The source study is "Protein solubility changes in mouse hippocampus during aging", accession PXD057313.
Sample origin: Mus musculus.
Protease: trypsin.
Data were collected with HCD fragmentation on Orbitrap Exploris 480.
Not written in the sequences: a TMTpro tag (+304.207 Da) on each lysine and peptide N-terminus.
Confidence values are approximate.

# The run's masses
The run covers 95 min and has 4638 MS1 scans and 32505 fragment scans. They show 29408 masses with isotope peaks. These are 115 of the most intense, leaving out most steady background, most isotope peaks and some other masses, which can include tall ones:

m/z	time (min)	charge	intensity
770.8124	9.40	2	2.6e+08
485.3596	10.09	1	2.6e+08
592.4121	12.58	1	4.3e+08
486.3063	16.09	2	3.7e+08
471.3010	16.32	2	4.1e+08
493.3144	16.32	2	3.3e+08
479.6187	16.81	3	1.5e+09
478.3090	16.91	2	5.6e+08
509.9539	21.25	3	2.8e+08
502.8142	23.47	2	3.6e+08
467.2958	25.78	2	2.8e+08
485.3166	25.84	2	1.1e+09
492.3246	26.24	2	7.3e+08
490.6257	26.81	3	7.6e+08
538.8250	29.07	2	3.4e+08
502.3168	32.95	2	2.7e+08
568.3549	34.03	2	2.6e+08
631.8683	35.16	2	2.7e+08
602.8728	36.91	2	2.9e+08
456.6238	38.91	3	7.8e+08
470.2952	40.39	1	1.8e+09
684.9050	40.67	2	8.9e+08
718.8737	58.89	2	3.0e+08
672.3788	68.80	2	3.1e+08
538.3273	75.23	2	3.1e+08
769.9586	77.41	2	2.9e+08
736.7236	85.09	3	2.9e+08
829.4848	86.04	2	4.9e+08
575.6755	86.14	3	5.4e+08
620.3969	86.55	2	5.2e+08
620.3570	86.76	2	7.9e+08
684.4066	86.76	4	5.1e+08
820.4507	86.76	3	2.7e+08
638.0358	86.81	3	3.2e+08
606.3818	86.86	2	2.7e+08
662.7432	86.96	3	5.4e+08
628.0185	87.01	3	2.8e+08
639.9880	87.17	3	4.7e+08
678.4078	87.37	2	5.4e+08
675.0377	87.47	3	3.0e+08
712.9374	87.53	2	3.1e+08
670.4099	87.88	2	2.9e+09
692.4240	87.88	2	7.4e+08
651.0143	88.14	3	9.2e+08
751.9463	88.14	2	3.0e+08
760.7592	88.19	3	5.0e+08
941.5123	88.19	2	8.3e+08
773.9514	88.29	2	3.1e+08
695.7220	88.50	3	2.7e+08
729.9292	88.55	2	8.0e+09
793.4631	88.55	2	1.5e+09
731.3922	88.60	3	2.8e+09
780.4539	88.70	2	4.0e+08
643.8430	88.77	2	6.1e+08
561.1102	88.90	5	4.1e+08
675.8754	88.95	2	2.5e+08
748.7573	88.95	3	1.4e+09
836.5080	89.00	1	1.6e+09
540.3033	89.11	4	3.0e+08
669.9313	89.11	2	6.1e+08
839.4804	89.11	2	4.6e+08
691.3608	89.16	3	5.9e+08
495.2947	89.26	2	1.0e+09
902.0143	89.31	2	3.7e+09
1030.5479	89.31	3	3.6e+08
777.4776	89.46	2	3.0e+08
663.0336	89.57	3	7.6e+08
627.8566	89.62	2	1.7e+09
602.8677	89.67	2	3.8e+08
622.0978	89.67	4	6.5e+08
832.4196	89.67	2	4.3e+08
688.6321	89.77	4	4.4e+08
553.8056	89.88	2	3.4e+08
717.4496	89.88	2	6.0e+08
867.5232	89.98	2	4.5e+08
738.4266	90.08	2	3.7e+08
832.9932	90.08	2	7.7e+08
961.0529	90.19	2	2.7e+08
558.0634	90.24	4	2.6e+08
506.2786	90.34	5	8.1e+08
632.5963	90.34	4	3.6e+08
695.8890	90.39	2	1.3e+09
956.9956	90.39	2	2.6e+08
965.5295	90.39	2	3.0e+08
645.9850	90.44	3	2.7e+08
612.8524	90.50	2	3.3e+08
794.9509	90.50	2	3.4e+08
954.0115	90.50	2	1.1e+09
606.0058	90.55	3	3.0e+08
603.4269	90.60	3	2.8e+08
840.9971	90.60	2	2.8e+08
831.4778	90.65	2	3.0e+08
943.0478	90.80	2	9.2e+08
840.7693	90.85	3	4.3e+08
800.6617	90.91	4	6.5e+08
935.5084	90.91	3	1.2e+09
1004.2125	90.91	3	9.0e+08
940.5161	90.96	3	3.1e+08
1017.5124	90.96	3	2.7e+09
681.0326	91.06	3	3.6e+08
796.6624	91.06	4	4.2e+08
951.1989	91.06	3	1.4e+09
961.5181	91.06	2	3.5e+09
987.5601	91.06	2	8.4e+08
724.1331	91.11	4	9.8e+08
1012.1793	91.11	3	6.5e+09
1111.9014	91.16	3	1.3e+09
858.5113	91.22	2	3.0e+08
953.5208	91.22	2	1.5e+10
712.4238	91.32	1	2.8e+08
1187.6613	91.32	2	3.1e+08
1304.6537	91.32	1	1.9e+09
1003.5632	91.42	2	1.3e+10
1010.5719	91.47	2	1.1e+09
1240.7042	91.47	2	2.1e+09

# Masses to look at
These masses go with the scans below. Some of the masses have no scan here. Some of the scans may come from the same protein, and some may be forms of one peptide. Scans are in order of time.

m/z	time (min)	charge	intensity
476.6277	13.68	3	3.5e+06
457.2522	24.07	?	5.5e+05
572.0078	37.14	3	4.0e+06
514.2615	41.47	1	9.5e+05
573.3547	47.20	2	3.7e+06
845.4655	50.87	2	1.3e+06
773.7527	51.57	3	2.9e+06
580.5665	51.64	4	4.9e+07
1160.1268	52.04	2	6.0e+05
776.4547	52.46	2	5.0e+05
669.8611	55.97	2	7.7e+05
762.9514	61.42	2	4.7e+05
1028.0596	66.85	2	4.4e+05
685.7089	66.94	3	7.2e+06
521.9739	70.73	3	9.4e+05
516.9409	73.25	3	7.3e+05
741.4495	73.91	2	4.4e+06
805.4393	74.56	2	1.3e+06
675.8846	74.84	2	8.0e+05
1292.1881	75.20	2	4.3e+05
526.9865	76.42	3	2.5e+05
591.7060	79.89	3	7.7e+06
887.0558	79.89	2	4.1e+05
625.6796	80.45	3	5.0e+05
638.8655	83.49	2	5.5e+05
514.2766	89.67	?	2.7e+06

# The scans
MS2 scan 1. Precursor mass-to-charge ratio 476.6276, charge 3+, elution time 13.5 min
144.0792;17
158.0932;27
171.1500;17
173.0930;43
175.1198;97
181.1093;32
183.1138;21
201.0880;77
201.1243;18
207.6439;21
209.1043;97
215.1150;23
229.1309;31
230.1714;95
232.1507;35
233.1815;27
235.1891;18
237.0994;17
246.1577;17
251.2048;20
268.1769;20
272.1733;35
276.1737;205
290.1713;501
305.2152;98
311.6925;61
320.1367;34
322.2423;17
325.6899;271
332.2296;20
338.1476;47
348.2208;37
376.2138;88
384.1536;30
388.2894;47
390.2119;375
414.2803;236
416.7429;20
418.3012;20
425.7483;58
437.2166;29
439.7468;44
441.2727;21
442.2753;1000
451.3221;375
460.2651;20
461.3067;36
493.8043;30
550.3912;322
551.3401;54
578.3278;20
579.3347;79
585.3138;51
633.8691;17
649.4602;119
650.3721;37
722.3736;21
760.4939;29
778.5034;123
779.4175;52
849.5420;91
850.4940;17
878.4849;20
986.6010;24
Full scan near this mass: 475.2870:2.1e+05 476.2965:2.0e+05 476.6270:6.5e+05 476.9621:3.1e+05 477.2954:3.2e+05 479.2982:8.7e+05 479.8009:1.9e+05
Proposed peptides:
1. HHAEVVK - firm, 99%
From: Large ribosomal subunit protein bL21m (Mrpl21, Q9D1N9)
Peak annotations:
451.3221,y1
550.3912,y2
649.4602,y3
778.5034,y4
849.5420,y5
986.6010,y6
493.8043,y6²⁺
442.2753,b1
579.3347,b2
290.1713,b2²⁺
650.3721,b3
325.6899,b3²⁺
779.4175,b4
390.2119,b4²⁺
878.4849,b5
439.7468,b5²⁺
760.4939,y4-H2O
414.2803,a1
551.3401,a2
850.4940,a5
173.0930,AE-CO internal
181.1093,HA-CO internal
201.0880,AE internal
209.1043,HA internal
320.1367,HAE-H2O internal
338.1476,HAE internal
437.2166,HAEV internal
305.2152,whole tag

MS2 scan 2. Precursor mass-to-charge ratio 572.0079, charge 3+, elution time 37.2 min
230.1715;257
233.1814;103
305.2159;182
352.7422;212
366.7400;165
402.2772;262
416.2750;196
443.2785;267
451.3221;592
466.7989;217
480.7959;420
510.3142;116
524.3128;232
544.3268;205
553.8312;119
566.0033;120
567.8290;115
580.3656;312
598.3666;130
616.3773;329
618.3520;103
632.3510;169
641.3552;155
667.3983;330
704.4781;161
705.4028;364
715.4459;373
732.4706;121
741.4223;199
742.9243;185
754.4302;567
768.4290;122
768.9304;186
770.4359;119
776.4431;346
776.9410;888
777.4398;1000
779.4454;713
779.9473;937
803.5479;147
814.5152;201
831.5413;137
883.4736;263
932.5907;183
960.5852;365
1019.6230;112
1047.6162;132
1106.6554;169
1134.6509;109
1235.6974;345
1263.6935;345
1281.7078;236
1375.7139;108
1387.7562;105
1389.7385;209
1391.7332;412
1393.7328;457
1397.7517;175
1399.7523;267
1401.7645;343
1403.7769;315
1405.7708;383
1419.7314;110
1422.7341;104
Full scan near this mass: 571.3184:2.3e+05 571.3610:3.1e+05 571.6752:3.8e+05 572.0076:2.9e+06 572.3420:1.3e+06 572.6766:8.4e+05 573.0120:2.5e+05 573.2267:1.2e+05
Proposed peptides:
1. RATVVESSEK - firm, 99%
From: 14-3-3 protein gamma (Ywhag, P61982)
Peak annotations:
451.3221,y1
580.3656,y2
667.3983,y3
754.4302,y4
883.4736,y5
732.4706,b4
366.7400,b4²⁺
831.5413,b5
416.2750,b5²⁺
960.5852,b6
480.7959,b6²⁺
1047.6162,b7
524.3128,b7²⁺
1134.6509,b8
567.8290,b8²⁺
1263.6935,b9
632.3510,b9²⁺
1235.6974,y9-H2O
618.3520,y9-H2O²⁺
616.3773,b3-NH3
715.4459,b4-NH3
814.5152,b5-NH3
704.4781,a4
803.5479,a5
932.5907,a6
1019.6230,a7
1106.6554,a8
566.0033,precursor-H2O³⁺
305.2159,whole tag

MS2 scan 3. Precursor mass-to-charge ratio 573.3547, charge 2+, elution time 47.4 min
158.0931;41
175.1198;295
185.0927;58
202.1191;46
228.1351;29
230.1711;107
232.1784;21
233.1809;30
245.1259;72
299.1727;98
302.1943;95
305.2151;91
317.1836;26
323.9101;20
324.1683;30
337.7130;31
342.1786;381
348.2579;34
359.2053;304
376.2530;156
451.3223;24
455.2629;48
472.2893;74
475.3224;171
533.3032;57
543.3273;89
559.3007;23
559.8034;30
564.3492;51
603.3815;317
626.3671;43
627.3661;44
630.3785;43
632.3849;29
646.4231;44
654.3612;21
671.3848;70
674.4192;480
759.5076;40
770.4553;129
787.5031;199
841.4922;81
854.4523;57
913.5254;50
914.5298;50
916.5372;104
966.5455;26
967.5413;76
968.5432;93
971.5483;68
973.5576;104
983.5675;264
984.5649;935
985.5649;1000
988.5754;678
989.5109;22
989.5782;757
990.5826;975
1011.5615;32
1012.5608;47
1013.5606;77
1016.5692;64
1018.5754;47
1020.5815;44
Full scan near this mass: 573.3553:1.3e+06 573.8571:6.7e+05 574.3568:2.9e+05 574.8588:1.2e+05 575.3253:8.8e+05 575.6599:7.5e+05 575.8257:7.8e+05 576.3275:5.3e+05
Proposed peptides:
1. AVQALPSR - firm, 99%
From: Syntaxin-16 (Stx16, Q8BVI5)
Peak annotations:
175.1198,y1
359.2053,y3
472.2893,y4
543.3273,y5
671.3848,y6
770.4553,y7
376.2530,b1
475.3224,b2
603.3815,b3
674.4192,b4
787.5031,b5
158.0931,y1-NH3
245.1259,y2-NH3
342.1786,y3-NH3
455.2629,y4-NH3
228.1351,y4-NH3²⁺
654.3612,y6-NH3
348.2579,a1
646.4231,a4
759.5076,a5
564.3492,precursor-H2O²⁺
299.1727,VQA internal
305.2151,whole tag

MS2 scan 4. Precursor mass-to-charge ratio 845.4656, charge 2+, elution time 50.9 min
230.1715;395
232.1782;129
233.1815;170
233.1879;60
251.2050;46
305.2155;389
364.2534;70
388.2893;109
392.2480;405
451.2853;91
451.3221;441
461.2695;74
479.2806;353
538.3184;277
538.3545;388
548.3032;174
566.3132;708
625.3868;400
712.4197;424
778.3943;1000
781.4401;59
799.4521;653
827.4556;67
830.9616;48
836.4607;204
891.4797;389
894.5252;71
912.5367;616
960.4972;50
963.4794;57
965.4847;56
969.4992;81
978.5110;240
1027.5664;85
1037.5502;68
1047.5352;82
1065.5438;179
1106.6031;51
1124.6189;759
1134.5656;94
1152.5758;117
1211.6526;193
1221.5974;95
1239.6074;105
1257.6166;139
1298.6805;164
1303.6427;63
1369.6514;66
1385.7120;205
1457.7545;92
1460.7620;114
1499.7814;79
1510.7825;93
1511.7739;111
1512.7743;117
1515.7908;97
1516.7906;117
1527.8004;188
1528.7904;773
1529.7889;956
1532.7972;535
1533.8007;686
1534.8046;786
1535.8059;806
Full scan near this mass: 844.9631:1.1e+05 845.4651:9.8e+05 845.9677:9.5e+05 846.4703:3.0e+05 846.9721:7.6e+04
Proposed peptides:
1. SSSPDLSSSSK - firm, 99%
From: Protein furry homolog (Fry, E9Q8I9)
Peak annotations:
451.3221,y1
538.3545,y2
625.3868,y3
712.4197,y4
799.4521,y5
912.5367,y6
1027.5664,y7
1124.6189,y8
1211.6526,y9
1298.6805,y10
392.2480,b1
479.2806,b2
566.3132,b3
778.3943,b5
891.4797,b6
978.5110,b7
1065.5438,b8
1152.5758,b9
1239.6074,b10
781.4401,y5-H2O
894.5252,y6-H2O
1106.6031,y8-H2O
461.2695,b2-H2O
548.3032,b3-H2O
960.4972,b7-H2O
1047.5352,b8-H2O
1134.5656,b9-H2O
1221.5974,b10-H2O
364.2534,a1
451.2853,a2
538.3184,a3
1037.5502,a8
836.4607,precursor-H2O²⁺
305.2155,whole tag

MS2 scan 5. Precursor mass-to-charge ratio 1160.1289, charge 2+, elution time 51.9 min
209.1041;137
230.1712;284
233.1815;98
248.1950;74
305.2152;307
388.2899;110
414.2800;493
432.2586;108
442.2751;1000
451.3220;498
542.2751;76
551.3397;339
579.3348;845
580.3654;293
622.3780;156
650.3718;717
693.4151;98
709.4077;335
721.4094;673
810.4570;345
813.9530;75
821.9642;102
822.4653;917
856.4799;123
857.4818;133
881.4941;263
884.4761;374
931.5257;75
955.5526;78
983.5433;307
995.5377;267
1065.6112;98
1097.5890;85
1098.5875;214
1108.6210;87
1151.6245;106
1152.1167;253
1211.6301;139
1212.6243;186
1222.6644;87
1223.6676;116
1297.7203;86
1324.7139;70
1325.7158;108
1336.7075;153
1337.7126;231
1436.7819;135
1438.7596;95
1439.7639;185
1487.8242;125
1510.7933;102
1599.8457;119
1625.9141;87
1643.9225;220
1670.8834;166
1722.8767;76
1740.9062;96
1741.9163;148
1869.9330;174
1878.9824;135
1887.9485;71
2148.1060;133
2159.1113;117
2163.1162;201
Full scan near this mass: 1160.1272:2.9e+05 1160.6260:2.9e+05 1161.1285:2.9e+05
Proposed peptides:
1. HHAAYVNNLNATEEK - firm, 99%
From: Superoxide dismutase [Mn], mitochondrial (Sod2, P09671)
Peak annotations:
451.3220,y1
580.3654,y2
709.4077,y3
810.4570,y4
881.4941,y5
995.5377,y6
1108.6210,y7
1222.6644,y8
1336.7075,y9
1740.9062,y13
442.2751,b1
579.3348,b2
650.3718,b3
721.4094,b4
884.4761,b5
983.5433,b6
1097.5890,b7
1211.6301,b8
1324.7139,b9
1438.7596,b10
414.2800,a1
551.3397,a2
622.3780,a3
693.4151,a4
856.4799,a5
955.5526,a6
209.1041,HA internal
305.2152,whole tag
857.4818,a5 M+1
1212.6243,b8 M+1
1223.6676,y8 M+1
1325.7158,b9 M+1
1337.7126,y9 M+1
1741.9163,y13 M+1

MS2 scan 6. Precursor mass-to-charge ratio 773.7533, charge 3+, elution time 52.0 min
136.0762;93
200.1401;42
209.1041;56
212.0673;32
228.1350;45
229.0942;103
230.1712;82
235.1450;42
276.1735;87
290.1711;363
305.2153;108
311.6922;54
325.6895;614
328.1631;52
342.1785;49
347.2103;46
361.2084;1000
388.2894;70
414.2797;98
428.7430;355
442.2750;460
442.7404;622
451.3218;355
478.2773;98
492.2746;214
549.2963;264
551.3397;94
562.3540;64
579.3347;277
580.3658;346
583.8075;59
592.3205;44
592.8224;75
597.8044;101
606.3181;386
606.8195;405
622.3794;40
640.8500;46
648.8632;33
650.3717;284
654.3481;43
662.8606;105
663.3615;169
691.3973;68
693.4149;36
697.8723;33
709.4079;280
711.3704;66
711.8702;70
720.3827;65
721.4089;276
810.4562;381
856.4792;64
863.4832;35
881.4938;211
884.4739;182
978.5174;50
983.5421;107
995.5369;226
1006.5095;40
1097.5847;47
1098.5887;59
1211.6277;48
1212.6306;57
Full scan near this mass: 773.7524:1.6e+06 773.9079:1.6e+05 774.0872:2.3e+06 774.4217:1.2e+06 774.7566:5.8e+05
Same neutral mass as scan 5, at another charge and at about the same time. The peaks in common include scan 5's b7, b8, y1, y2, y3, y4, y5 and y6.
Proposed peptides:
1. HHAAYVNNLNATEEK - firm, 99%
From: Superoxide dismutase [Mn], mitochondrial (Sod2, P09671)
Peak annotations:
451.3218,y1
580.3658,y2
709.4079,y3
810.4562,y4
881.4938,y5
995.5369,y6
442.2750,b1
579.3347,b2
290.1711,b2²⁺
650.3717,b3
325.6895,b3²⁺
721.4089,b4
361.2084,b4²⁺
884.4739,b5
442.7404,b5²⁺
983.5421,b6
492.2746,b6²⁺
1097.5847,b7
549.2963,b7²⁺
1211.6277,b8
606.3181,b8²⁺
662.8606,b9²⁺
562.3540,y2-H2O
691.3973,y3-H2O
863.4832,y5-H2O
978.5174,y6-NH3
597.8044,b8-NH3²⁺
654.3481,b9-NH3²⁺
711.3704,b10-NH3²⁺
414.2797,a1
551.3397,a2
622.3794,a3
693.4149,a4
856.4792,a5
200.1401,NL-CO internal
209.1041,HA internal
228.1350,NL internal
229.0942,NN internal
328.1631,VNN internal
342.1785,NNL internal
136.0762,imm. Y
305.2153,whole tag
606.8195,b8²⁺ M+1
663.3615,b9²⁺ M+1
711.8702,b10-NH3²⁺ M+1
1098.5887,b7 M+1
1212.6306,b8 M+1

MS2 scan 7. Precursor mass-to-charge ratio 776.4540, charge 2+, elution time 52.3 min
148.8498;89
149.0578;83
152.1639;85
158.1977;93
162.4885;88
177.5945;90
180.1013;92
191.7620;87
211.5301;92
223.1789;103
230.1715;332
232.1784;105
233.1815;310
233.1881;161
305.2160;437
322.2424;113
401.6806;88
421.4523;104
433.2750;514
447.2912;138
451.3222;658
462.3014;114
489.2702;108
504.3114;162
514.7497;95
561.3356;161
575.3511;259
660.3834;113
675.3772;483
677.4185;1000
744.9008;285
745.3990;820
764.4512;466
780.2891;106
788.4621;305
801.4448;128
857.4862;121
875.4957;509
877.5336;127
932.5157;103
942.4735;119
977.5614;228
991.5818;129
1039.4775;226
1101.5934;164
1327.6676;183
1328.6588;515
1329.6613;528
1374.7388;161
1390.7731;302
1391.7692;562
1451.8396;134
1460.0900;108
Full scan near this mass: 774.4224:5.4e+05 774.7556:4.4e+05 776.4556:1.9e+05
Proposed peptides:
1. QQNLSPEK - firm, 99%
From: Nuclear prelamin A recognition factor (Narf, Q9CYQ7)
Peak annotations:
451.3222,y1
677.4185,y3
764.4512,y4
877.5336,y5
991.5818,y6
433.2750,b1
561.3356,b2
675.3772,b3
788.4621,b4
875.4957,b5
1101.5934,b7
857.4862,b5-H2O
305.2160,whole tag

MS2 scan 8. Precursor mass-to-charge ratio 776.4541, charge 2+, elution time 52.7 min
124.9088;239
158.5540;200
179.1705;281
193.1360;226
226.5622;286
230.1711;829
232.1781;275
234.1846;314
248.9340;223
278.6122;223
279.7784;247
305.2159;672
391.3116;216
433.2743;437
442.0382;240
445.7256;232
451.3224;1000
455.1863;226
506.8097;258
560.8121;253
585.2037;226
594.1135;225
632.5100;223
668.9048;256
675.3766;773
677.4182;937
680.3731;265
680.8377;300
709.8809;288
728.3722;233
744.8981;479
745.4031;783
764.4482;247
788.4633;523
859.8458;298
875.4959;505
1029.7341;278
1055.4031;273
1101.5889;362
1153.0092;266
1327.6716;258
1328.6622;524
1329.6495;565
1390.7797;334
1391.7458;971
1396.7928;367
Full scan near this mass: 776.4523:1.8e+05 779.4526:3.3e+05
The same precursor as scan 7 and at about the same time. The peaks in common include scan 7's b1, b3, b4, b5, b7, y1, y3 and y4.
Proposed peptides:
1. QQNLSPEK - good, 95%
From: Nuclear prelamin A recognition factor (Narf, Q9CYQ7)
Peak annotations:
451.3224,y1
677.4182,y3
764.4482,y4
433.2743,b1
675.3766,b3
788.4633,b4
875.4959,b5
1101.5889,b7
305.2159,whole tag

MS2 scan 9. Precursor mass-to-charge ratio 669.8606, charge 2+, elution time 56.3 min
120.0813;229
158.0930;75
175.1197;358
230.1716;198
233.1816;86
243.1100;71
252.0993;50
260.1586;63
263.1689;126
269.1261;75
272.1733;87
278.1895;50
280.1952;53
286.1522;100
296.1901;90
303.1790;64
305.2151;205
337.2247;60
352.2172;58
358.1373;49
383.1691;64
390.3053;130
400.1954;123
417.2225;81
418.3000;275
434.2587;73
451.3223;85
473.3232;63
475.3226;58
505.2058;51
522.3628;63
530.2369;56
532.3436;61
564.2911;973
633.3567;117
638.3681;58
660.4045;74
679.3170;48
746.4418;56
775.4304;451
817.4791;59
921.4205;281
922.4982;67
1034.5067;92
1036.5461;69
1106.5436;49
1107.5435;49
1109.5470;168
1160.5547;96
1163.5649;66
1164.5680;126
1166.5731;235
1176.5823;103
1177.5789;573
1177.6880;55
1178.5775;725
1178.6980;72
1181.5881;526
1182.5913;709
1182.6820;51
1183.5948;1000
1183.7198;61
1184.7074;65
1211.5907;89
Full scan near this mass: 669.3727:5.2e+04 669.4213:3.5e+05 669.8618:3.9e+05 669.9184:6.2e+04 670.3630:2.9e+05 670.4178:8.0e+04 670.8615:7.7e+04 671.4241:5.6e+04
Proposed peptides:
1. LGGQDFNQR - firm, 99%
From: Heat shock 70 kDa protein 13 (Hspa13, Q8BM72)
Peak annotations:
175.1197,y1
303.1790,y2
417.2225,y3
564.2911,y4
679.3170,y5
921.4205,y8
418.3000,b1
475.3226,b2
532.3436,b3
660.4045,b4
775.4304,b5
922.4982,b6
1036.5461,b7
158.0930,y1-NH3
286.1522,y2-NH3
400.1954,y3-NH3
390.3053,a1
243.1100,GGQ internal
358.1373,GGQD internal
505.2058,QDFN internal
120.0813,imm. F
305.2151,whole tag

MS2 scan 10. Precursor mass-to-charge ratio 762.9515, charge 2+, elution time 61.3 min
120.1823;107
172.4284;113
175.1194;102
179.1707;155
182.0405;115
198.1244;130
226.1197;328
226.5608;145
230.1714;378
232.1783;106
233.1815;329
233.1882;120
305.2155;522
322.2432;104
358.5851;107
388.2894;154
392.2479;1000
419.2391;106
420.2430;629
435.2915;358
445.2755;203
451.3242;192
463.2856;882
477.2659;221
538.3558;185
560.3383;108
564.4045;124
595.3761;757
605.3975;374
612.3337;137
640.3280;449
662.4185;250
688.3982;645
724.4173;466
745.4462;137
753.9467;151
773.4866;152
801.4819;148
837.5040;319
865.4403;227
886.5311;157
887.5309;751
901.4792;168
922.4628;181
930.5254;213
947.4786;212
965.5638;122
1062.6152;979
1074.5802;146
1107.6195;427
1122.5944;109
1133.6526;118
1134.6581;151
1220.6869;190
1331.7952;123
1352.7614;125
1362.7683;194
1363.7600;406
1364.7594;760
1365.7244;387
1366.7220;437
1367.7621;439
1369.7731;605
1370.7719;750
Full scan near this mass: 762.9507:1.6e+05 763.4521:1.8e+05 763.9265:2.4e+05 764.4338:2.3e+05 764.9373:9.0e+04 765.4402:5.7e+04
Proposed peptides:
1. SAPQIEGSK - firm, 99%
From: WAS/WASL-interacting protein family member 3 (Wipf3, P0C7L0)
Peak annotations:
451.3242,y1
538.3558,y2
595.3761,y3
724.4173,y4
837.5040,y5
965.5638,y6
1062.6152,y7
1133.6526,y8
392.2479,b1
463.2856,b2
560.3383,b3
688.3982,b4
801.4819,b5
930.5254,b6
1074.5802,b8
445.2755,b2-H2O
435.2915,a2
773.4866,a5
753.9467,precursor-H2O²⁺
305.2155,whole tag
1134.6581,y8 M+1
Likely also present: DGYPGAGPGK (2+), giving b2 477.2659, y3 605.3975, b3 640.3280, y4 662.4185, b6 865.4403, y7 887.5309, b7 922.4628, y9 1107.6195

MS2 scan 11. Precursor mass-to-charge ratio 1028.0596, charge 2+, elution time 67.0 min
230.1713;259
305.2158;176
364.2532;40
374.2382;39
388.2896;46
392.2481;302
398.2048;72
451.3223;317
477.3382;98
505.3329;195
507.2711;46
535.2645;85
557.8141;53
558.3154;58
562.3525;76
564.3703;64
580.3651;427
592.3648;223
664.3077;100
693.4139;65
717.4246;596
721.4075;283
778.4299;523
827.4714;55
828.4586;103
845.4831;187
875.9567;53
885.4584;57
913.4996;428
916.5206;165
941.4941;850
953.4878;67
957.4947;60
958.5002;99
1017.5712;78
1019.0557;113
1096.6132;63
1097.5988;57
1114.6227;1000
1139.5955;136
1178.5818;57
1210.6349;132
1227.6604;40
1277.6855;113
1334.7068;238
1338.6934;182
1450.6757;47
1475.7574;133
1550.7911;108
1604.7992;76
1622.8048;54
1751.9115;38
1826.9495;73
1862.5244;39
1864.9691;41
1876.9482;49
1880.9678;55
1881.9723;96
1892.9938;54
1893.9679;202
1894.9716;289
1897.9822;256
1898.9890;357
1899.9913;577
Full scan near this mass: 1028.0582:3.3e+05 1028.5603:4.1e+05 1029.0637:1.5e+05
Proposed peptides:
1. SLSEGYPTAQHEK - firm, 99%
From: Very long-chain specific acyl-CoA dehydrogenase, mitochondrial (Acadvl, P50544)
Peak annotations:
451.3223,y1
580.3651,y2
717.4246,y3
845.4831,y4
916.5206,y5
1017.5712,y6
1114.6227,y7
557.8141,y7²⁺
1277.6855,y8
1334.7068,y9
1550.7911,y11
392.2481,b1
505.3329,b2
592.3648,b3
721.4075,b4
778.4299,b5
941.4941,b6
1139.5955,b8
1210.6349,b9
1338.6934,b10
1475.7574,b11
1604.7992,b12
562.3525,y2-H2O
827.4714,y4-H2O
828.4586,y4-NH3
1096.6132,y7-H2O
1097.5988,y7-NH3
364.2532,a1
477.3382,a2
564.3703,a3
693.4139,a4
913.4996,a6
1019.0557,precursor-H2O²⁺
398.2048,PTAQ internal
535.2645,PTAQH internal
664.3077,PTAQHE internal
305.2158,whole tag
558.3154,y7²⁺ M+1

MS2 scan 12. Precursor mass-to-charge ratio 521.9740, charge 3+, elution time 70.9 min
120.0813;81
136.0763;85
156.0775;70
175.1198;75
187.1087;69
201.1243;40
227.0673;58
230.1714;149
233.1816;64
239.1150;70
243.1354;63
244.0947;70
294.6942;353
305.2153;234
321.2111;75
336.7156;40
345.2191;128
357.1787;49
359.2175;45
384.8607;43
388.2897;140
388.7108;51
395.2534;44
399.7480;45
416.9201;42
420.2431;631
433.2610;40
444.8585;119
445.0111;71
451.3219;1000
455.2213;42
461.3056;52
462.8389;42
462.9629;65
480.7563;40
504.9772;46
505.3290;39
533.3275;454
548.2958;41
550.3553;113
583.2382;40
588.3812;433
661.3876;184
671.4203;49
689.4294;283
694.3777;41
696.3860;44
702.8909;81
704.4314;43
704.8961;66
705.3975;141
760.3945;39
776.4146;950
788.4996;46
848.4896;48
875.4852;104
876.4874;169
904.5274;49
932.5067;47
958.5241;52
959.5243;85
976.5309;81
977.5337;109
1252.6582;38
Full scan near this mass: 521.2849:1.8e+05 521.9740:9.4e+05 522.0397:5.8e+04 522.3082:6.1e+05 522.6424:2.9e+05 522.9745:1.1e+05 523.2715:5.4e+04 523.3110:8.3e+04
Proposed peptides:
1. DLQDVTHK - firm, 99%
From: Protein DOP1A (Dop1a, Q8BL99)
Peak annotations:
451.3219,y1
588.3812,y2
294.6942,y2²⁺
689.4294,y3
345.2191,y3²⁺
788.4996,y4
420.2431,b1
533.3275,b2
661.3876,b3
776.4146,b4
875.4852,b5
976.5309,b6
671.4203,y3-H2O
958.5241,b6-H2O
548.2958,b7-H2O²⁺
505.3290,a2
201.1243,VT internal
239.1150,TH internal
244.0947,QD internal
357.1787,LQD internal
305.2153,whole tag

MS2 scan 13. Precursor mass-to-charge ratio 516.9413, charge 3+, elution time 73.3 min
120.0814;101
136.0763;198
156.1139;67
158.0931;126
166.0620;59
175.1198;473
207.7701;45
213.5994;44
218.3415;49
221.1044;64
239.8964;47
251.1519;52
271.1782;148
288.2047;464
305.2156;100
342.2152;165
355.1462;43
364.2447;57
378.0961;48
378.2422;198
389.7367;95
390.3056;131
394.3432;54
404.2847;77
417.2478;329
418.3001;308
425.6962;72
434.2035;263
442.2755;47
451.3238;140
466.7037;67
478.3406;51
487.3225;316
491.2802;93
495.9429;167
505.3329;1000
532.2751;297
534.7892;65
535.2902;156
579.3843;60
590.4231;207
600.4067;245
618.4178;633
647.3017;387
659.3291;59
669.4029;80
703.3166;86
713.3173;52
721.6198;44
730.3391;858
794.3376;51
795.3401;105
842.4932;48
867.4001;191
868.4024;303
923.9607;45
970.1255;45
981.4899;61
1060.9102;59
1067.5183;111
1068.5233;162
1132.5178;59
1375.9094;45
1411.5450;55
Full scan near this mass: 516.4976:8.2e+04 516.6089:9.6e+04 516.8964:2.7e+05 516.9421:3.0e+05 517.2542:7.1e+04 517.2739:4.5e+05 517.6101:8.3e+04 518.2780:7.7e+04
Proposed peptides:
1. LSIHM(ox)DDELR - firm, 99%
From: Protein furry homolog (Fry, E9Q8I9)
Peak annotations:
175.1198,y1
288.2047,y2
417.2478,y3
532.2751,y4
647.3017,y5
794.3376,y6
418.3001,b1
505.3329,b2
618.4178,b3
378.2422,b4²⁺
158.0931,y1-NH3
271.1782,y2-NH3
730.3391,y6-CH4SO
867.4001,y7-CH4SO
1067.5183,y9-CH4SO
487.3225,b2-H2O
600.4067,b3-H2O
390.3056,a1
590.4231,a3
251.1519,IH internal
378.0961,M(ox)DD internal
305.2156,whole tag

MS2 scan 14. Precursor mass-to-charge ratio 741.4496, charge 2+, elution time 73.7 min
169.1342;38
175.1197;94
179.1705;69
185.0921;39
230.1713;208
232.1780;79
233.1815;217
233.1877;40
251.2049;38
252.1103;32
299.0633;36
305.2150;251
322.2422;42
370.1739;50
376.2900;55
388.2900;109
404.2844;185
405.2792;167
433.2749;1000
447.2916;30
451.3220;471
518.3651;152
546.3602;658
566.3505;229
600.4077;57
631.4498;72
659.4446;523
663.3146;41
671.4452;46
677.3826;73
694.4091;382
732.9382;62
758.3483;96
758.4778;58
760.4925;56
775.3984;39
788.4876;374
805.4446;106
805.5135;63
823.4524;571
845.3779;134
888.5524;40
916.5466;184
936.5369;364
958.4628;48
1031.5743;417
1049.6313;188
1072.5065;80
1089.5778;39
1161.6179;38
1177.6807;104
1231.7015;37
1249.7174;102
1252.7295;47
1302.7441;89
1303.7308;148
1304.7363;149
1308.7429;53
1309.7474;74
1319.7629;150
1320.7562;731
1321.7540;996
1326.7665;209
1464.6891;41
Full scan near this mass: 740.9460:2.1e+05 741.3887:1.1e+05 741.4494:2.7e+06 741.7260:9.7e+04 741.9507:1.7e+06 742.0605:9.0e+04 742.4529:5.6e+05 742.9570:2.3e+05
Proposed peptides:
1. QIIEQDK - firm, 99%
From: Tight junction protein 2 (Tjp2, Q9Z0U1)
Peak annotations:
451.3220,y1
566.3505,y2
694.4091,y3
823.4524,y4
936.5369,y5
1049.6313,y6
433.2749,b1
546.3602,b2
659.4446,b3
788.4876,b4
916.5466,b5
1031.5743,b6
677.3826,y3-NH3
805.4446,y4-H2O
405.2792,a1
518.3651,a2
631.4498,a3
760.4925,a4
888.5524,a5
732.9382,precursor-NH3²⁺
305.2150,whole tag

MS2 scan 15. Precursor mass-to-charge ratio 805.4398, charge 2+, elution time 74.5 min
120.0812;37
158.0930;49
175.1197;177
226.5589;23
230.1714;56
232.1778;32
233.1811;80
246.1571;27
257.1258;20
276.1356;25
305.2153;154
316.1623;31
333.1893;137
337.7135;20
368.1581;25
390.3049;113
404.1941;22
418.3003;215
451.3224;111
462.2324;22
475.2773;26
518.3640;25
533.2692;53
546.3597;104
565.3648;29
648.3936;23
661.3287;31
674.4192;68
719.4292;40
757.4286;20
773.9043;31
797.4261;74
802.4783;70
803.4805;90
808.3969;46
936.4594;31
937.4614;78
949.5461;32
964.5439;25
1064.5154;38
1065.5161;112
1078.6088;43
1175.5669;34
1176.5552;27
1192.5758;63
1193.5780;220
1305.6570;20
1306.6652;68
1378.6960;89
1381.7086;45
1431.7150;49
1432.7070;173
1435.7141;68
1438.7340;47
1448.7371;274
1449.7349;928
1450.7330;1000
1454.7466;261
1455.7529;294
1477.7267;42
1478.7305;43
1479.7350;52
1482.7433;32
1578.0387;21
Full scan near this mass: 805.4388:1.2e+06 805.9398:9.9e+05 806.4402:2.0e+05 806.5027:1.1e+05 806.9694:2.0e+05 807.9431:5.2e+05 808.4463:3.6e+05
Proposed peptides:
1. LQQQFQAESAR - firm, 99%
From: Microtubule-associated tumor suppressor candidate 2 homolog (Mtus2, Q3UHD3)
Peak annotations:
175.1197,y1
246.1571,y2
333.1893,y3
462.2324,y4
533.2692,y5
661.3287,y6
808.3969,y7
936.4594,y8
1064.5154,y9
1192.5758,y10
418.3003,b1
546.3597,b2
674.4192,b3
802.4783,b4
949.5461,b5
158.0930,y1-NH3
316.1623,y3-NH3
390.3049,a1
518.3640,a2
404.1941,QQF internal
120.0812,imm. F
305.2153,whole tag

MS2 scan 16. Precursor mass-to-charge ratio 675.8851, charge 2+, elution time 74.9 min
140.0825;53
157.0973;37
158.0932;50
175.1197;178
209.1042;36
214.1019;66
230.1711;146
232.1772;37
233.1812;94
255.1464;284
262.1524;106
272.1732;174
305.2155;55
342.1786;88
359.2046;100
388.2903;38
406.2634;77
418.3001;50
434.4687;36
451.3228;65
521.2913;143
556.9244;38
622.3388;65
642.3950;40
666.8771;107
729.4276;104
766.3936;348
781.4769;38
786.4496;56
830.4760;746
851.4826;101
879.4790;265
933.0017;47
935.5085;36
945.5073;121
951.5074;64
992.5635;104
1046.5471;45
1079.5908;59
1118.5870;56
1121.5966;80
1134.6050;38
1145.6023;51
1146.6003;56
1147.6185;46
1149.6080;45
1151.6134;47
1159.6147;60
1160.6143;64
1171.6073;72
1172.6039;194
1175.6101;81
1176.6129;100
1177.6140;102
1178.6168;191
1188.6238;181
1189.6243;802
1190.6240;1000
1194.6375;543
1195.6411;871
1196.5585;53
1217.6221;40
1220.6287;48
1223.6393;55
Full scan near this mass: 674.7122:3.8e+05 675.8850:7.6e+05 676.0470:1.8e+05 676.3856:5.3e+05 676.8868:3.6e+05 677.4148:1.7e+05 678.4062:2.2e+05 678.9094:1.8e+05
Proposed peptides:
1. TDTSGLLSPR - firm, 99%
From: Microtubule-associated tumor suppressor candidate 2 homolog (Mtus2, Q3UHD3)
Peak annotations:
175.1197,y1
272.1732,y2
359.2046,y3
642.3950,y6
729.4276,y7
830.4760,y8
945.5073,y9
406.2634,b1
521.2913,b2
622.3388,b3
766.3936,b5
879.4790,b6
992.5635,b7
1079.5908,b8
158.0932,y1-NH3
255.1464,y2-NH3
342.1786,y3-NH3
851.4826,a6
666.8771,precursor-H2O²⁺
305.2155,whole tag

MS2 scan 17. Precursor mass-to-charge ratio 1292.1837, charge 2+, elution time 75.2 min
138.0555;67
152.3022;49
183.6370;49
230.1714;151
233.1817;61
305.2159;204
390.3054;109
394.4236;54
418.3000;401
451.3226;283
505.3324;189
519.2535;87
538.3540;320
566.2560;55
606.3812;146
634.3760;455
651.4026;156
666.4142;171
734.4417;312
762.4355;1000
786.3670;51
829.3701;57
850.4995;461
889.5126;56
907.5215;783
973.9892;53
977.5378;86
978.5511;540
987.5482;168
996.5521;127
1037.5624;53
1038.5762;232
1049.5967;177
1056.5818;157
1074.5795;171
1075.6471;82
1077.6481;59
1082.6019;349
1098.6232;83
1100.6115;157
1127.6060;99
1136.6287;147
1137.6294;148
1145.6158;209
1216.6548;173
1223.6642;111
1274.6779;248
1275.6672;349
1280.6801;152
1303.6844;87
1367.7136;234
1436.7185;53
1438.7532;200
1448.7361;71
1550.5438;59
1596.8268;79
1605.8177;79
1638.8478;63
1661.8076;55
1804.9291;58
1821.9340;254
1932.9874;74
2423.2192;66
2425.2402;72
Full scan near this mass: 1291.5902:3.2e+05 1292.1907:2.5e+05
Proposed peptides:
1. LSEQPQSAASGSSAAGPSQSK - firm, 99%
From: SWI/SNF-related matrix-associated actin-dependent regulator of chromatin subfamily A-like protein 1 (Smarcal1, Q8BJL0)
Peak annotations:
451.3226,y1
538.3540,y2
666.4142,y3
850.4995,y5
907.5215,y6
978.5511,y7
1049.5967,y8
1136.6287,y9
1223.6642,y10
1280.6801,y11
1367.7136,y12
1438.7532,y13
1596.8268,y15
1821.9340,y17
418.3000,b1
505.3324,b2
634.3760,b3
762.4355,b4
987.5482,b6
1074.5795,b7
1145.6158,b8
1216.6548,b9
1303.6844,b10
1605.8177,b14
889.5126,y6-H2O
1127.6060,b8-H2O
390.3054,a1
606.3812,a3
734.4417,a4
305.2159,whole tag
1137.6294,y9 M+1

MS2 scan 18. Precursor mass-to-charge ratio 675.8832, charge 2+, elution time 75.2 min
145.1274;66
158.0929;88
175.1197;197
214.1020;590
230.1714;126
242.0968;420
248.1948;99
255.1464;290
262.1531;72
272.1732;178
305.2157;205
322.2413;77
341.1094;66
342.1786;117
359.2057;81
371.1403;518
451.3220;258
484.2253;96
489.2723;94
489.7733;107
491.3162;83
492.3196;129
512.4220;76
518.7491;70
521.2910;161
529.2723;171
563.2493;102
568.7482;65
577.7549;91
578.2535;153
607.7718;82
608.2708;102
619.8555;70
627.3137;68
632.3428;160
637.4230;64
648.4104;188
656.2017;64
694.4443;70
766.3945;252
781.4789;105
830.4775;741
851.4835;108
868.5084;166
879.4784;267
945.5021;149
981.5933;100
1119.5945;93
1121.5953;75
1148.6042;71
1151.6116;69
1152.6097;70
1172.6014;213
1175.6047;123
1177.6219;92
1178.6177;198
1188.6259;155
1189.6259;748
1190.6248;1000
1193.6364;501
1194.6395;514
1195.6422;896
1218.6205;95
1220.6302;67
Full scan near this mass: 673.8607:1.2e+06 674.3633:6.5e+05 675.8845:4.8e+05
Same precursor as scan 16 and at about the same time. The peaks in common include scan 16's b2, b5, b6, y1, y2, y3, y8 and y9.
Proposed peptides:
1. TDTSGLLSPR - firm, 99%
From: Microtubule-associated tumor suppressor candidate 2 homolog (Mtus2, Q3UHD3)
Peak annotations:
175.1197,y1
272.1732,y2
359.2057,y3
830.4775,y8
945.5021,y9
521.2910,b2
766.3945,b5
879.4784,b6
158.0929,y1-NH3
255.1464,y2-NH3
342.1786,y3-NH3
851.4835,a6
305.2157,whole tag

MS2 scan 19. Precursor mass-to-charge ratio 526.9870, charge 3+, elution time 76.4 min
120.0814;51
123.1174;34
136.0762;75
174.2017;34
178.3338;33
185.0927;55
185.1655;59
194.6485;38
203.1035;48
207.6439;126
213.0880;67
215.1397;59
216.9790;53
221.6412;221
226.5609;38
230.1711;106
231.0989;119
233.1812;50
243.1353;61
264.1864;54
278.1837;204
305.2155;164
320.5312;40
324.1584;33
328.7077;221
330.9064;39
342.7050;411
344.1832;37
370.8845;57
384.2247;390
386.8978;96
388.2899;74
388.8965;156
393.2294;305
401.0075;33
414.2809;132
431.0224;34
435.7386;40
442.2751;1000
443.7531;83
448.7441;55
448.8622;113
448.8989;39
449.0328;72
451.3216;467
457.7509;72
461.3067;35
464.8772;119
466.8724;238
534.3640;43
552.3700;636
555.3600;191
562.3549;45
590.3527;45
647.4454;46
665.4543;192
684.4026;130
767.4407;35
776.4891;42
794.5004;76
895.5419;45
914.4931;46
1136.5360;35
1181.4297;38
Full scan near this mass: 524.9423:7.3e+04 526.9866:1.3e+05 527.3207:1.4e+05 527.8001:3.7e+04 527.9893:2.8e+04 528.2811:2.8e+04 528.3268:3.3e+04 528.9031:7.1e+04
Proposed peptides:
1. HLETELTK - firm, 99%
From: Protein Aster-B (Gramd1b, Q80TI0)
Peak annotations:
451.3216,y1
552.3700,y2
665.4543,y3
794.5004,y4
895.5419,y5
442.2751,b1
221.6412,b1²⁺
555.3600,b2
278.1837,b2²⁺
684.4026,b3
342.7050,b3²⁺
393.2294,b4²⁺
914.4931,b5
457.7509,b5²⁺
534.3640,y2-H2O
647.4454,y3-H2O
776.4891,y4-H2O
767.4407,b4-H2O
384.2247,b4-H2O²⁺
448.7441,b5-H2O²⁺
414.2809,a1
203.1035,ET-CO internal
213.0880,ET-H2O internal
215.1397,LT internal
231.0989,ET internal
243.1353,LE internal
344.1832,LET internal
305.2155,whole tag

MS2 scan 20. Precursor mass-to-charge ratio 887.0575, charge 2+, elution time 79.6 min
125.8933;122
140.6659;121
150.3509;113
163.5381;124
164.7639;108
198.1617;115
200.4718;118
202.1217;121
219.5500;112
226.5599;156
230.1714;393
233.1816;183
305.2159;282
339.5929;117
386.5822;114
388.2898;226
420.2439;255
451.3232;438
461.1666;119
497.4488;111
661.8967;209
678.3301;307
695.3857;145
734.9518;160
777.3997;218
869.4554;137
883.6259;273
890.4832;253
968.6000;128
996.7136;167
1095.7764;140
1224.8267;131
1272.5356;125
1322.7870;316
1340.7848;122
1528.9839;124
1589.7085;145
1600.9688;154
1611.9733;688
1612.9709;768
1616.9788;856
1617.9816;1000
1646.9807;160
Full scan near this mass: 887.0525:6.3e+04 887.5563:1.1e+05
Proposed peptides:
1. DEEVLKK - firm, 99%
From: Spliceosome RNA helicase Ddx39b (Ddx39b, Q9Z1N5)
Peak annotations:
451.3232,y1
883.6259,y2
996.7136,y3
1095.7764,y4
1224.8267,y5
420.2439,b1
678.3301,b3
777.3997,b4
890.4832,b5
1322.7870,b6
661.8967,b6²⁺
305.2159,whole tag

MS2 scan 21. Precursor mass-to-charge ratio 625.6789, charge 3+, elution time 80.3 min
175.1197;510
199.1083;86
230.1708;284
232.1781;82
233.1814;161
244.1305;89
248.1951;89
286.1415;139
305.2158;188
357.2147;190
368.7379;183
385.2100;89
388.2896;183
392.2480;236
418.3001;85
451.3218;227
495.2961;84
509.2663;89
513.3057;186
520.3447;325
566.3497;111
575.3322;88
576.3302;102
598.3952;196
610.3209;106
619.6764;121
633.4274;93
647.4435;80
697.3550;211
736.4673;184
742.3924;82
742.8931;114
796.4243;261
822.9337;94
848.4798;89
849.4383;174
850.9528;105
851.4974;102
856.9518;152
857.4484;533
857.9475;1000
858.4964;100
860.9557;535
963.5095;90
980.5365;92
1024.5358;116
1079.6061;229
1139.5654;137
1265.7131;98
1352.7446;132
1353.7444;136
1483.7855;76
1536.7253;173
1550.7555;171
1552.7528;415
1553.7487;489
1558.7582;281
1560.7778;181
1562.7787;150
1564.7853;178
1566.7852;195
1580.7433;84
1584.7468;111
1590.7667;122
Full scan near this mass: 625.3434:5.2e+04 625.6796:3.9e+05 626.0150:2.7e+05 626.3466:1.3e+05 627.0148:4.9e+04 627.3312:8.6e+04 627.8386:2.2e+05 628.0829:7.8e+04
Proposed peptides:
1. SMSSVVEDKER - firm, 99%
From: Krev interaction trapped protein 1 (Krit1, Q6S5J6)
Peak annotations:
175.1197,y1
736.4673,y3
368.7379,y3²⁺
851.4974,y4
980.5365,y5
1079.6061,y6
1265.7131,y8
1352.7446,y9
1483.7855,y10
742.3924,y10²⁺
392.2480,b1
610.3209,b3
697.3550,b4
796.4243,b5
1024.5358,b7
1139.5654,b8
850.9528,b10²⁺
963.5095,y5-NH3
495.2961,a2
619.6764,precursor-H2O³⁺
305.2158,whole tag
742.8931,y10²⁺ M+1
1353.7444,y9 M+1

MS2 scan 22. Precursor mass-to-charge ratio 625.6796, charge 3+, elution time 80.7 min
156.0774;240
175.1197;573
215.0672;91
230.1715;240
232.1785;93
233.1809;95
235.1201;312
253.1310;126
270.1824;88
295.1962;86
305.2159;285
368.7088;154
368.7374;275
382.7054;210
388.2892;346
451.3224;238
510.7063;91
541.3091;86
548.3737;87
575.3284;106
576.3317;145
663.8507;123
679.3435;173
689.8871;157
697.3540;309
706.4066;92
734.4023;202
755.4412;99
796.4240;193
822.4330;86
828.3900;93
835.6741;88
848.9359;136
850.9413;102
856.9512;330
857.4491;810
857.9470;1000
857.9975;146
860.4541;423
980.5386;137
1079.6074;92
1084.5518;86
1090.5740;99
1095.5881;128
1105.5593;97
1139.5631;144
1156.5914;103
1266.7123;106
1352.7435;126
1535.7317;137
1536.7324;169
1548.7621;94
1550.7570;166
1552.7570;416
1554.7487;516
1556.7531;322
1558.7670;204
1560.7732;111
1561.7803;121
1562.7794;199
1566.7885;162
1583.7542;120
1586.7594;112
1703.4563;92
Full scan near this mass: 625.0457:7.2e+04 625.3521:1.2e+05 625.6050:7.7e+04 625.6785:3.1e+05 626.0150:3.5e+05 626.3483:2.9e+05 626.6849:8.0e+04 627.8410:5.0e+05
The same precursor as scan 21 and at about the same time. The peaks in common include that scan's b4, b5, b8, y1, y3²⁺, y5, y6 and y9.
Proposed peptides:
1. SMSSVVEDKER - firm, 99%
From: Krev interaction trapped protein 1 (Krit1, Q6S5J6)
Peak annotations:
175.1197,y1
368.7374,y3²⁺
980.5386,y5
1079.6074,y6
1352.7435,y9
697.3540,b4
796.4240,b5
1139.5631,b8
679.3435,b4-H2O
305.2159,whole tag

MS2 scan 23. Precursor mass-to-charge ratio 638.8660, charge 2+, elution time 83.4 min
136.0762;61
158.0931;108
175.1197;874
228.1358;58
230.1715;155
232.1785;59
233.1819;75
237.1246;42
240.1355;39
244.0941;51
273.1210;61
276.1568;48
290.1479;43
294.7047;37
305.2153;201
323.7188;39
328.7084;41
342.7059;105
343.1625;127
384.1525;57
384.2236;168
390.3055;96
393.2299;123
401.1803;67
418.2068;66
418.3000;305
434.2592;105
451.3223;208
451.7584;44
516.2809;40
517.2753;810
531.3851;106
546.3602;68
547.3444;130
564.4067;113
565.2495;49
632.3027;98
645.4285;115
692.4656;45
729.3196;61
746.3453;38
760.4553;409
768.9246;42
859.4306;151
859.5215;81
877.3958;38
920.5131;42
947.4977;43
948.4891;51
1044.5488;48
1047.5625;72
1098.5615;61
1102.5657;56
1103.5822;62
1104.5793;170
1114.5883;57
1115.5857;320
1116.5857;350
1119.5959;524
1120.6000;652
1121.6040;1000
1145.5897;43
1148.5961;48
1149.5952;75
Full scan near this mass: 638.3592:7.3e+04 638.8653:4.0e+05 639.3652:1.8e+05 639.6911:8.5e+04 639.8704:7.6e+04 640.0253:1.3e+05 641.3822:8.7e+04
Proposed peptides:
1. ILNDVQDR - firm, 99%
From: Spliceosome RNA helicase Ddx39b (Ddx39b, Q9Z1N5) (or a close relative)
Peak annotations:
175.1197,y1
290.1479,y2
418.2068,y3
517.2753,y4
632.3027,y5
746.3453,y6
859.4306,y7
418.3000,b1
531.3851,b2
645.4285,b3
760.4553,b4
859.5215,b5
158.0931,y1-NH3
273.1210,y2-NH3
401.1803,y3-NH3
729.3196,y6-NH3
390.3055,a1
343.1625,LND internal
305.2153,whole tag

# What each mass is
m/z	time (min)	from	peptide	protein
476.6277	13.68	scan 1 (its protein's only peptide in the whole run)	HHAEVVK	Mrpl21 (rests on one peptide)
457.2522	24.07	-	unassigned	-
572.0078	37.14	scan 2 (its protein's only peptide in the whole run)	RATVVESSEK	Ywhag (rests on one peptide)
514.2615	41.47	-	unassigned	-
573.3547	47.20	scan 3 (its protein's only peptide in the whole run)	AVQALPSR	Stx16 (rests on one peptide)
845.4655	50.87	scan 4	SSSPDLSSSSK	Fry
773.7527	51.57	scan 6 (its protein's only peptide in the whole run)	HHAAYVNNLNATEEK	Sod2 (rests on one peptide)
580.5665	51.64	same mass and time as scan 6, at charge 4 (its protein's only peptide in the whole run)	HHAAYVNNLNATEEK	Sod2 (rests on one peptide)
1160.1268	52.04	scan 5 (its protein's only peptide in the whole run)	HHAAYVNNLNATEEK	Sod2 (rests on one peptide)
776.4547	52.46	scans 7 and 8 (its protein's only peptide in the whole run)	QQNLSPEK	Narf (rests on one peptide)
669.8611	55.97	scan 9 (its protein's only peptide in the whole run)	LGGQDFNQR	Hspa13 (rests on one peptide)
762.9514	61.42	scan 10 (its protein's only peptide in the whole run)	SAPQIEGSK	Wipf3 (rests on one peptide)
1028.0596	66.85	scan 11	SLSEGYPTAQHEK	Acadvl
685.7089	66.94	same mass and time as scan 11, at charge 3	SLSEGYPTAQHEK	Acadvl
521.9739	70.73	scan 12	DLQDVTHK	Dop1a
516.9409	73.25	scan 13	LSIHM(ox)DDELR	Fry
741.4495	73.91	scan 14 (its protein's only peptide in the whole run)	QIIEQDK	Tjp2 (rests on one peptide)
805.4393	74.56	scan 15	LQQQFQAESAR	Mtus2
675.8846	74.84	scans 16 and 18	TDTSGLLSPR	Mtus2
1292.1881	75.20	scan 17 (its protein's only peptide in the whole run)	LSEQPQSAASGSSAAGPSQSK	Smarcal1 (rests on one peptide)
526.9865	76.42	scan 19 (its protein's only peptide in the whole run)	HLETELTK	Gramd1b (rests on one peptide)
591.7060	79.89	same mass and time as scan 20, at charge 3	DEEVLKK	Ddx39b
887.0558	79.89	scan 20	DEEVLKK	Ddx39b
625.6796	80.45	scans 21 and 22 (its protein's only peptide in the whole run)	SMSSVVEDKER	Krit1 (rests on one peptide)
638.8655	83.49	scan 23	ILNDVQDR	Ddx39b (or a close relative)
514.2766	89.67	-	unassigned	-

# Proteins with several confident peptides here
- Scans 4 and 13: 2 peptides of Protein furry homolog (Fry, E9Q8I9). These scans cover residues 632-641 and 1938-1948 of its 3020 residues.
- Scans 15, 16 and 18: 2 peptides of Microtubule-associated tumor suppressor candidate 2 homolog (Mtus2, Q3UHD3). These scans cover residues 469-478 and 1088-1098 of its 1353 residues.
- Scans 20 and 23: 2 peptides of Spliceosome RNA helicase Ddx39b (Ddx39b, Q9Z1N5). These scans cover residues 157-163 and 399-406 of its 428 residues. 1 of the peptides could also come from a close relative.